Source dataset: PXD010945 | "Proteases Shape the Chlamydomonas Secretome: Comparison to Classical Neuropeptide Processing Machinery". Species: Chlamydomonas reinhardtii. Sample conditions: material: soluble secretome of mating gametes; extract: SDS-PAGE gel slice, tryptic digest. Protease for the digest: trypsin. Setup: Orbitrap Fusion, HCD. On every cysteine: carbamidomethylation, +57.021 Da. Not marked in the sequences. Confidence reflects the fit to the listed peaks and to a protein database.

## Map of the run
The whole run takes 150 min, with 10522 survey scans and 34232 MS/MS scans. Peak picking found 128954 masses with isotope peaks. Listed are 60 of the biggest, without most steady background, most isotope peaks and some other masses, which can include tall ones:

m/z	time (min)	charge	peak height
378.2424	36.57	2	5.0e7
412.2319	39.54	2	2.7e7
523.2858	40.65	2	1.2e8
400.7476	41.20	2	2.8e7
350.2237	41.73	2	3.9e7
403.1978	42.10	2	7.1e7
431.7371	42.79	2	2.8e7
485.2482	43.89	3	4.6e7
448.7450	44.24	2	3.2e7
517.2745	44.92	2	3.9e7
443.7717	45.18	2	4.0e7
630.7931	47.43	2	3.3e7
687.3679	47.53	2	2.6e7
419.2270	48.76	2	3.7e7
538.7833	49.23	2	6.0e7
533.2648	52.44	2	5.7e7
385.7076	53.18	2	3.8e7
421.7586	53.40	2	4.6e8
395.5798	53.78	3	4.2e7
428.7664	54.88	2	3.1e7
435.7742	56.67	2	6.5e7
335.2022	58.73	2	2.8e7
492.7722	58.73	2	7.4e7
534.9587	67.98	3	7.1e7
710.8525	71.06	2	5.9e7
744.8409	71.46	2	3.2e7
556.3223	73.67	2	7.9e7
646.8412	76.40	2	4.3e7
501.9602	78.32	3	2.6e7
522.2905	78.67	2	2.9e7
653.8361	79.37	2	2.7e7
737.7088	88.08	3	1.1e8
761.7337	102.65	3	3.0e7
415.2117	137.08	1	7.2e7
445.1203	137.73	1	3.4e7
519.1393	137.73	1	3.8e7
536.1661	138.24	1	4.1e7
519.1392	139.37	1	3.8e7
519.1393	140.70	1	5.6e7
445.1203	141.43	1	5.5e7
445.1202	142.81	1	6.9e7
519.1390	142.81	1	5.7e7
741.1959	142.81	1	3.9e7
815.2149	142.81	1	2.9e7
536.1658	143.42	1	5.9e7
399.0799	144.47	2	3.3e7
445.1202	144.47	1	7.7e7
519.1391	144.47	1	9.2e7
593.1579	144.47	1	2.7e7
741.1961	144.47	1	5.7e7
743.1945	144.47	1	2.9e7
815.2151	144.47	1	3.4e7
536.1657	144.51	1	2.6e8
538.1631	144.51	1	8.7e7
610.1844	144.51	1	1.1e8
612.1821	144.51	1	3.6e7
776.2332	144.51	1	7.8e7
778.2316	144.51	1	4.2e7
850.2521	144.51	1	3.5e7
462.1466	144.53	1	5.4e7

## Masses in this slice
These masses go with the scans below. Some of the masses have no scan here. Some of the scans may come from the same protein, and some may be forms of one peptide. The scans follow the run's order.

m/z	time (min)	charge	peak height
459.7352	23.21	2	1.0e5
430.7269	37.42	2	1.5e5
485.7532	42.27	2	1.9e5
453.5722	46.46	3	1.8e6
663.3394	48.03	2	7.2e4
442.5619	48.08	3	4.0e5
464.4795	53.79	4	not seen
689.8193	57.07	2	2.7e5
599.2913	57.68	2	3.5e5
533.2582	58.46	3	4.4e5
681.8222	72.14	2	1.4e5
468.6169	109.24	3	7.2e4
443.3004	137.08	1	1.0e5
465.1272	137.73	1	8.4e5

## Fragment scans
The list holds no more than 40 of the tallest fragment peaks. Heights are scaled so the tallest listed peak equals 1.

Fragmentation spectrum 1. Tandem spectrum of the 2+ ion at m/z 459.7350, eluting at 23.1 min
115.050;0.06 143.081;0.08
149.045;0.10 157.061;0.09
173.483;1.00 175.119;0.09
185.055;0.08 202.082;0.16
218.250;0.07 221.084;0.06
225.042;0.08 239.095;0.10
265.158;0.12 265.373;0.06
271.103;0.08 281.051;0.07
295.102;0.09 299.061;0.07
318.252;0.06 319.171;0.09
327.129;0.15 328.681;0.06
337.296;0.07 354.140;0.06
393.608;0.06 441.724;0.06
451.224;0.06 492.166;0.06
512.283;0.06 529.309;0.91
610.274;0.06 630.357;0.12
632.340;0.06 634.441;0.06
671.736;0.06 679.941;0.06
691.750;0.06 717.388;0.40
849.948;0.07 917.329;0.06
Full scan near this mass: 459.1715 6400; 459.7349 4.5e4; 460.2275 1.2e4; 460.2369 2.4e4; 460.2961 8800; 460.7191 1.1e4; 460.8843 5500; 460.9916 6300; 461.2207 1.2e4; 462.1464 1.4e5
First choice: SNSTPLGSR (near certain, 99%)
Protein: Rubisco LSMT substrate-binding domain-containing protein (CHLRE_16g661350v5, A0A2K3CTJ0)
Fragment assignments: 175.119 [y1]; 185.055 [b2-NH3]; 202.082 [b2]; 265.158 [y5++]; 271.103 [b3-H2O]; 319.171 [y3]; 451.224 [p-NH3++]; 512.283 [y5-NH3]; 529.309 [y5]; 630.357 [y6]; 717.388 [y7]

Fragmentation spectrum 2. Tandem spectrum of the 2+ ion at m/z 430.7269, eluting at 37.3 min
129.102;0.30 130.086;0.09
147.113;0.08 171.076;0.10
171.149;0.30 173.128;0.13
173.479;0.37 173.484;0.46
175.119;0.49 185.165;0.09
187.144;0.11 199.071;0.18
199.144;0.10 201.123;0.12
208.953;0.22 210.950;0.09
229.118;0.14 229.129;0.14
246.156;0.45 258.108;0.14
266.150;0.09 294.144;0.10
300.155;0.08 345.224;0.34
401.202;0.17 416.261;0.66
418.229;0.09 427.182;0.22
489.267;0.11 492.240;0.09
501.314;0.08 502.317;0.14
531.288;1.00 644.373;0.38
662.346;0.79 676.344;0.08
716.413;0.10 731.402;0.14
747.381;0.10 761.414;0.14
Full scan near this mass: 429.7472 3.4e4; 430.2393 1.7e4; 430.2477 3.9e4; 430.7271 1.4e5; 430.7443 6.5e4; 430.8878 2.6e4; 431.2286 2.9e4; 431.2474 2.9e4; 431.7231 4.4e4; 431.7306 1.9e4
First choice: ESLDAVAR (near certain, 99%)
Protein: Rubisco LSMT substrate-binding domain-containing protein (CHLRE_16g661350v5, A0A2K3CTJ0)
Fragment assignments: 173.128 [int(SL-CO)]; 175.119 [y1]; 199.071 [b2-H2O]; 201.123 [int(SL)]; 229.118 [int(LD)]; 229.129 [y2-NH3]; 246.156 [y2]; 266.150 [y5++]; 300.155 [int(LDA)]; 345.224 [y3]; 416.261 [y4]; 427.182 [b4-H2O]; 531.288 [y5]; 644.373 [y6]; 731.402 [y7]

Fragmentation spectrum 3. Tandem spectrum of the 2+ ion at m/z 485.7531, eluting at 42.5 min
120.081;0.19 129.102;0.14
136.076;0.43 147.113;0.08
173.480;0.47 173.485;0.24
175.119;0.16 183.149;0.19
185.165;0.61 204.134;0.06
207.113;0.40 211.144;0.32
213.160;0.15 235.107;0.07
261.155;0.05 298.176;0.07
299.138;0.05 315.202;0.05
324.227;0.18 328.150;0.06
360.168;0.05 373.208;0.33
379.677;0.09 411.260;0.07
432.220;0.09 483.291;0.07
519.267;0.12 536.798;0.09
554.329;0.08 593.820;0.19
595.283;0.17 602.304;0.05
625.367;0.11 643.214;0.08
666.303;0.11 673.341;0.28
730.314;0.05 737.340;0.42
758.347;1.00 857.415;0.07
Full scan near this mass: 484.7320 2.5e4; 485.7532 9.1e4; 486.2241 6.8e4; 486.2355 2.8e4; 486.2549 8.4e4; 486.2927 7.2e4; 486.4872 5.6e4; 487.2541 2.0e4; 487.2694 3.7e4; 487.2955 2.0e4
First choice: LVYYQER (near certain, 98%)
Protein: Rubisco LSMT substrate-binding domain-containing protein (CHLRE_16g661350v5, A0A2K3CTJ0)
Fragment assignments: 136.076 [Imm-Y]; 175.119 [y1]; 185.165 [a2]; 213.160 [b2]; 379.677 [y5++]; 432.220 [y3]; 595.283 [y4]; 758.347 [y5]; 857.415 [y6]

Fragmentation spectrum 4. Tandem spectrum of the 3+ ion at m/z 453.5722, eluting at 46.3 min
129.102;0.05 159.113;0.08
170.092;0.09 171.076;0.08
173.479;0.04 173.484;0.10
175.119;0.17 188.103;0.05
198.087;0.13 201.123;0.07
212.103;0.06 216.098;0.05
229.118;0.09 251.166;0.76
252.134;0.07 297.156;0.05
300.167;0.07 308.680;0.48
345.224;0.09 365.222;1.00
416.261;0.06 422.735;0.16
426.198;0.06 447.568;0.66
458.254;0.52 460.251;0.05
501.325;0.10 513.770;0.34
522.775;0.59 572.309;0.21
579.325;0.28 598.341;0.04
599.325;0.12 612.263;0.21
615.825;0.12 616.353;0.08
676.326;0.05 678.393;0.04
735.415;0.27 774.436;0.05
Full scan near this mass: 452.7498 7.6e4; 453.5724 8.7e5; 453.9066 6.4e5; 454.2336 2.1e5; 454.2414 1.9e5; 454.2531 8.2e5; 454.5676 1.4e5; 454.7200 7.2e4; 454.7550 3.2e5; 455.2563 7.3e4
First choice: QAAAEKKGAEAER (likely, 65%); alternatively EALDAELERVGR via the M+1 peak (long shot, 10%)
Protein: GB1/RHD3-type G domain-containing protein (CHLRE_03g173400v5, A0A2K3DX79), if the peptide is right
Fragment assignments (best match): 175.119 [y1]; 188.103 [y3++]; 447.568 [p-H2O+++]; 615.825 [y12++]

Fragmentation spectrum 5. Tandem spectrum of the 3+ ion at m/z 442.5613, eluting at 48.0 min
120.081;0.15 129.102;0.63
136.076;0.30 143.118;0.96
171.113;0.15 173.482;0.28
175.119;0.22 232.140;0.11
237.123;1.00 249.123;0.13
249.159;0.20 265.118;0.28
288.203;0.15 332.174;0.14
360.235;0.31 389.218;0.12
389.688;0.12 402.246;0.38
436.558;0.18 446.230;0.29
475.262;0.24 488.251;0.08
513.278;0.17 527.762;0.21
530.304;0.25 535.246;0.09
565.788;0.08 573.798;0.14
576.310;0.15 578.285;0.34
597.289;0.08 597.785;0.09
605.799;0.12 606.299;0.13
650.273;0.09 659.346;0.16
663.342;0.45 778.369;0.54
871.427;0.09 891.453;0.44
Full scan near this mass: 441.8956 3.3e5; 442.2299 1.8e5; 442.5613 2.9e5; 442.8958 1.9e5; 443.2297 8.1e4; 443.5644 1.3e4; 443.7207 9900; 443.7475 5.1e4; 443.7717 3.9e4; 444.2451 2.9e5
First choice: GLTYLDSTDGRK (near certain, 99%)
Protein: glucose-6-phosphate 1-epimerase (CHLRE_07g347100v5, A8ITZ0)
Fragment assignments: 129.102 [y1-H2O]; 136.076 [Imm-Y]; 143.118 [a2]; 171.113 [b2]; 237.123 [int(TY-CO)]; 265.118 [int(TY)]; 332.174 [y6++]; 360.235 [y3]; 389.688 [y7++]; 436.558 [p-H2O+++]; 446.230 [y8++]; 475.262 [y4]; 527.762 [y9++]; 576.310 [y5]; 578.285 [y10++]; 663.342 [p++]; 778.369 [y7]; 891.453 [y8]

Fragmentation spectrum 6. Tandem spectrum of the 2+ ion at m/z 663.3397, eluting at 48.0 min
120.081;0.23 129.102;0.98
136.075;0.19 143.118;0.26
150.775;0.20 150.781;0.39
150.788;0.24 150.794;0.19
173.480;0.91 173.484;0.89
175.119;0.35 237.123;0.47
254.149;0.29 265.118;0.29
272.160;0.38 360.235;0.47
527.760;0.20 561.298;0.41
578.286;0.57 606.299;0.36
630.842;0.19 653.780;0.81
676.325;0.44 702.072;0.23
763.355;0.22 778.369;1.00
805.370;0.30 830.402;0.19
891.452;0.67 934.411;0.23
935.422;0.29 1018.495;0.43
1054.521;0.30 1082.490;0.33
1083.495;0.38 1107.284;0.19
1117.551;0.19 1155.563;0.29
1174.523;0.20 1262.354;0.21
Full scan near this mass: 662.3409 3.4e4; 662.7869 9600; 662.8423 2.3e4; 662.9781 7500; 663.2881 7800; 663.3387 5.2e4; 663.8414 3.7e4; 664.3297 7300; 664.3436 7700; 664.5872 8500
The same neutral mass as scan 5, at another charge and at about the same time. Shared peaks include that scan's y3, y7, y8, y9++ and y10++.
First choice: GLTYLDSTDGRK (very likely, 90%)
Protein: glucose-6-phosphate 1-epimerase (CHLRE_07g347100v5, A8ITZ0)
Fragment assignments: 129.102 [y1-H2O]; 136.075 [Imm-Y]; 143.118 [a2]; 254.149 [b3-H2O]; 272.160 [b3]; 360.235 [y3]; 527.760 [y9++]; 578.286 [y10++]; 778.369 [y7]; 891.452 [y8]; 1054.521 [y9]; 1155.563 [y10]

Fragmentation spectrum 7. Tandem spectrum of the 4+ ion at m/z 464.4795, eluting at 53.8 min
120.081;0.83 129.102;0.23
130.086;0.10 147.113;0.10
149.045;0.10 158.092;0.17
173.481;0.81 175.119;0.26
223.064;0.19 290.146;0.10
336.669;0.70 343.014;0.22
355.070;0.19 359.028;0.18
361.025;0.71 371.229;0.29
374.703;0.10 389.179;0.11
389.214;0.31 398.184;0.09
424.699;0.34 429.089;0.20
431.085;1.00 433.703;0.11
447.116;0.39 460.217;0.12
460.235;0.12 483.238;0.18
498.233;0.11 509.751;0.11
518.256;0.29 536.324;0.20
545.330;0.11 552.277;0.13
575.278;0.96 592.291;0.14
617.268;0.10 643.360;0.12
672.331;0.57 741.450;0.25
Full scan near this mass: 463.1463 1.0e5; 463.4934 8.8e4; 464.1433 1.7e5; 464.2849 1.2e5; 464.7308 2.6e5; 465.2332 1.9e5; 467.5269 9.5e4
First choice: EKAEAHEAVAFPGEVDR (near certain, 98%)
Protein: glucose-6-phosphate 1-epimerase (CHLRE_07g347100v5, A8ITZ0)
Fragment assignments: 120.081 [Imm-F]; 158.092 [y1-NH3]; 175.119 [y1]; 290.146 [y2]; 336.669 [y6++]; 389.179 [b7-H2O++]; 389.214 [y3]; 398.184 [b7++]; 424.699 [b8-H2O++]; 433.703 [b8++]; 483.238 [b9++]; 509.751 [b10-H2O++]; 518.256 [y4]; 575.278 [y5]; 592.291 [b11++]; 672.331 [y6]

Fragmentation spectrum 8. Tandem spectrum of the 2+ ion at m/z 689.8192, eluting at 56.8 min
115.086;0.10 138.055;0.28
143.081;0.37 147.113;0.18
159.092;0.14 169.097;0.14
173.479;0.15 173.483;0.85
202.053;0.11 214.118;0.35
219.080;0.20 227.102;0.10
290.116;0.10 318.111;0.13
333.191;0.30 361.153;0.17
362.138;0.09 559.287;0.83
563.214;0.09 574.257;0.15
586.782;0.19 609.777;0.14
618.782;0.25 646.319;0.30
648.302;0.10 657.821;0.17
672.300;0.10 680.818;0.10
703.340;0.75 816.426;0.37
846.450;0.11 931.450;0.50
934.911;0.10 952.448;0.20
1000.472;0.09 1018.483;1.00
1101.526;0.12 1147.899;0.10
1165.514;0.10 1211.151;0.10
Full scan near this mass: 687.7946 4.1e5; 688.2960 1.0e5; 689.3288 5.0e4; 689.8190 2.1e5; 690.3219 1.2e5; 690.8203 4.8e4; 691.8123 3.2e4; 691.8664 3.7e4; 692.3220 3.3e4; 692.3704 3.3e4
First choice: AAAM[Oxidation]SDLGSPEWK (near certain, 99%)
Protein: glucose-6-phosphate 1-epimerase (CHLRE_07g347100v5, A8ITZ0)
Fragment assignments: 115.086 [a2]; 143.081 [b2]; 147.113 [y1]; 159.092 [Imm-W]; 214.118 [b3]; 219.080 [int(AM[Oxidation])]; 227.102 [int(PE)]; 290.116 [int(AAM[Oxidation])]; 333.191 [y2]; 361.153 [b4]; 559.287 [y4]; 563.214 [b6]; 574.257 [y10-H2O++]; 586.782 [y11-CH4SO++]; 609.777 [y11-H2O++]; 618.782 [y11++]; 646.319 [y5]; 657.821 [p-CH4SO++]; 680.818 [p-H2O++]; 703.340 [y6]; 816.426 [y7]; 931.450 [y8]; 1000.472 [y9-H2O]; 1018.483 [y9]; 1101.526 [y10-CH4SO]; 1165.514 [y10]

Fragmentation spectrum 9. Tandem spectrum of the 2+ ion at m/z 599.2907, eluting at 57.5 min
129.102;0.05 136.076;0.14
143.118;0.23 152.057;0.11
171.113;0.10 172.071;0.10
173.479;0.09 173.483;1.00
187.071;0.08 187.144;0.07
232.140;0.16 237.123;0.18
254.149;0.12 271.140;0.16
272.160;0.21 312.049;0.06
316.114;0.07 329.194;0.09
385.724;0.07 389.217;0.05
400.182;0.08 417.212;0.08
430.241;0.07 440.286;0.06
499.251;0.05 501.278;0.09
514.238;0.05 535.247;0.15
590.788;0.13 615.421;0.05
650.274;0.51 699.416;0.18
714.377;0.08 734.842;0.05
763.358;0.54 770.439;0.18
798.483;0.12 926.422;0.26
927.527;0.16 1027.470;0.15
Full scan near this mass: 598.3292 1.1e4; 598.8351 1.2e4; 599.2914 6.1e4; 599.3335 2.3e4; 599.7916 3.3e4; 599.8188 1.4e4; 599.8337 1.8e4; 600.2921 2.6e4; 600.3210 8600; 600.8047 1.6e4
Relative to scan 5, the neutral mass is about 128.10 Da lighter. Recurring here: scan 5's b2. Shifted by that mass, divided by the ion's charge: that scan's y3 to 232.140 (y2 here), y7 to 650.274 (y6 here), y8 to 763.358 (y7 here), y10++ to 514.238 (y9++ here).
First choice: GLTYLDSTDGR (near certain, 99%)
Protein: glucose-6-phosphate 1-epimerase (CHLRE_07g347100v5, A8ITZ0)
Fragment assignments: 136.076 [Imm-Y]; 143.118 [a2]; 171.113 [b2]; 232.140 [y2]; 254.149 [b3-H2O]; 272.160 [b3]; 417.212 [b4-H2O]; 514.238 [y9++]; 535.247 [y5]; 650.274 [y6]; 763.358 [y7]; 926.422 [y8]; 1027.470 [y9]

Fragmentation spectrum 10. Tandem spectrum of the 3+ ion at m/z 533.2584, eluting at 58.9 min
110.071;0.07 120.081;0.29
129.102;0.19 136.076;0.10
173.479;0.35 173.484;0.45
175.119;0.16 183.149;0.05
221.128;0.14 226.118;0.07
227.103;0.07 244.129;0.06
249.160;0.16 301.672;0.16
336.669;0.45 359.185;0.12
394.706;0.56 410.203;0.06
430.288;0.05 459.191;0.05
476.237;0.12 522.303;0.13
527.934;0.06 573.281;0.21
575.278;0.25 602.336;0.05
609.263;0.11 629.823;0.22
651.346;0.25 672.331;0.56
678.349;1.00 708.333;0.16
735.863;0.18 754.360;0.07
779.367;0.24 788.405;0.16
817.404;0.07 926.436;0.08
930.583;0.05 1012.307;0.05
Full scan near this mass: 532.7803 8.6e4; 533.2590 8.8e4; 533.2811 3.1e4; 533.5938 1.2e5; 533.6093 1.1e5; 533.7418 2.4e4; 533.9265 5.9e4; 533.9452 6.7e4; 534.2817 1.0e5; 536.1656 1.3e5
Relative to scan 7, the neutral mass is about 257.14 Da lighter. The peaks in common include scan 7's y1, y5, y6 and y6++.
First choice: AEAHEAVAFPGEVDR (very likely, 90%)
Protein: glucose-6-phosphate 1-epimerase (CHLRE_07g347100v5, A8ITZ0)
Fragment assignments: 110.071 [Imm-H]; 120.081 [Imm-F]; 175.119 [y1]; 244.129 [a3]; 336.669 [y6++]; 410.203 [y7++]; 575.278 [y5]; 609.263 [b6]; 672.331 [y6]; 708.333 [b7]; 779.367 [b8]; 926.436 [b9]

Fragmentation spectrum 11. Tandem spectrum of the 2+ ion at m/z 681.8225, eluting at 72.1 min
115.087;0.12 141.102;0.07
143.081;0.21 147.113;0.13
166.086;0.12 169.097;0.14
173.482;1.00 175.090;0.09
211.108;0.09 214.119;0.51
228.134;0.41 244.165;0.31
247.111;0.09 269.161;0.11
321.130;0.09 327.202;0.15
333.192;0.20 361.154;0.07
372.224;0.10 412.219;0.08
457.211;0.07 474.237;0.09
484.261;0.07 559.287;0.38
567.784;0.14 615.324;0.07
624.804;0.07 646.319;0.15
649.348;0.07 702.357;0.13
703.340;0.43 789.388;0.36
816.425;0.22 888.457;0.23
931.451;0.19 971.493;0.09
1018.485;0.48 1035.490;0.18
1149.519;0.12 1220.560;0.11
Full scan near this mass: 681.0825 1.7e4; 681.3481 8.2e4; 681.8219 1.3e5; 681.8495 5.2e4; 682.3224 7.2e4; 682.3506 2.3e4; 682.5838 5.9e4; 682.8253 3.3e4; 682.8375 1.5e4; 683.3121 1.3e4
Compared with scan 8, the neutral mass is about 15.99 Da lighter. Recurring here: that scan's y1, y2, y4, y5, y6, y7, y8 and y9. Moved by the same mass: scan 8's y10 to 1149.519.
First choice: AAAMSDLGSPEWK (near certain, 99%)
Protein: glucose-6-phosphate 1-epimerase (CHLRE_07g347100v5, A8ITZ0)
Fragment assignments: 115.087 [a2]; 143.081 [b2]; 147.113 [y1]; 214.119 [b3]; 333.192 [y2]; 361.154 [int(AAMS)]; 559.287 [y4]; 646.319 [y5]; 703.340 [y6]; 816.425 [y7]; 931.451 [y8]; 1018.485 [y9]; 1149.519 [y10]; 1220.560 [y11]
Probably co-isolated: LNVM[Oxidation]VSSGWGAPK, 2+, precursor 681.35. Ions: 228.134 [b2]; 244.165 [y2]; 327.202 [b3]; 372.224 [y4]; 474.237 [b4]; 615.324 [y6]; 702.357 [y7]; 789.388 [y8]; 888.457 [y9]; 1035.490 [y10]

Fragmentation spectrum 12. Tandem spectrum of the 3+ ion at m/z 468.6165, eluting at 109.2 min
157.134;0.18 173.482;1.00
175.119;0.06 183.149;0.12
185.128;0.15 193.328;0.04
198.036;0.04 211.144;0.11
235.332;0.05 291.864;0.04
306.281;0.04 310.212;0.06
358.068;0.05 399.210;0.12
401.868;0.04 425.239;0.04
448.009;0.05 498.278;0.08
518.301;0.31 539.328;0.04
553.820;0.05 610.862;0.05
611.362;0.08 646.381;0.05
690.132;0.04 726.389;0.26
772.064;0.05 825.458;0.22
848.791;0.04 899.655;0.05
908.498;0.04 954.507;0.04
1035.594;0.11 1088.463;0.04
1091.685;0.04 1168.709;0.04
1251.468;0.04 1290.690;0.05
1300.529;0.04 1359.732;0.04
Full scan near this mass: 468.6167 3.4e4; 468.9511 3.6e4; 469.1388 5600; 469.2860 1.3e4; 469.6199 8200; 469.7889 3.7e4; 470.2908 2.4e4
First choice: IALAPLVDLVSHR (near certain, 99%)
Protein: Rubisco LSMT substrate-binding domain-containing protein (CHLRE_16g661350v5, A0A2K3CTJ0)
Fragment assignments: 157.134 [a2]; 175.119 [y1]; 183.149 [int(PL-CO)]; 185.128 [b2]; 211.144 [int(PL)]; 310.212 [int(PLV)]; 399.210 [y3]; 425.239 [int(PLVD)]; 498.278 [y4]; 518.301 [y9++]; 553.820 [y10++]; 611.362 [y5]; 726.389 [y6]; 825.458 [y7]; 1035.594 [y9]

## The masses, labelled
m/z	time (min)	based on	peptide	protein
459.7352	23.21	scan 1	SNSTPLGSR	Rubisco LSMT substrate-binding domain-containing protein (A0A2K3CTJ0)
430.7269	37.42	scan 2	ESLDAVAR	Rubisco LSMT substrate-binding domain-containing protein (A0A2K3CTJ0)
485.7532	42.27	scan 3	LVYYQER	Rubisco LSMT substrate-binding domain-containing protein (A0A2K3CTJ0)
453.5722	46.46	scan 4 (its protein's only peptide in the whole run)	QAAAEKKGAEAER (uncertain)	GB1/RHD3-type G domain-containing protein (A0A2K3DX79), if the peptide is right (rests on one peptide)
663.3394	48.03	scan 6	GLTYLDSTDGRK	glucose-6-phosphate 1-epimerase (A8ITZ0)
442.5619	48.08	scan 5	GLTYLDSTDGRK	glucose-6-phosphate 1-epimerase (A8ITZ0)
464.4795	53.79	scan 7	EKAEAHEAVAFPGEVDR	glucose-6-phosphate 1-epimerase (A8ITZ0)
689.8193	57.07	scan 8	AAAM[Oxidation]SDLGSPEWK	glucose-6-phosphate 1-epimerase (A8ITZ0)
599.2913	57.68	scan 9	GLTYLDSTDGR	glucose-6-phosphate 1-epimerase (A8ITZ0)
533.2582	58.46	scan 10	AEAHEAVAFPGEVDR	glucose-6-phosphate 1-epimerase (A8ITZ0)
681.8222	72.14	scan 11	AAAMSDLGSPEWK	glucose-6-phosphate 1-epimerase (A8ITZ0)
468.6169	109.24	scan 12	IALAPLVDLVSHR	Rubisco LSMT substrate-binding domain-containing protein (A0A2K3CTJ0)
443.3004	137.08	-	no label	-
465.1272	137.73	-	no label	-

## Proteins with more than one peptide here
- Scans 1, 2, 3 and 12: 4 peptides of Rubisco LSMT substrate-binding domain-containing protein (CHLRE_16g661350v5, A0A2K3CTJ0). These scans cover residues 223-235, 411-419, 432-439 and 452-458 of its 483 residues.
- Scans 5, 6, 7, 8, 9, 10 and 11: 5 peptides of glucose-6-phosphate 1-epimerase (CHLRE_07g347100v5, A8ITZ0). These scans cover residues 161-189 and 232-244 of its 282 residues.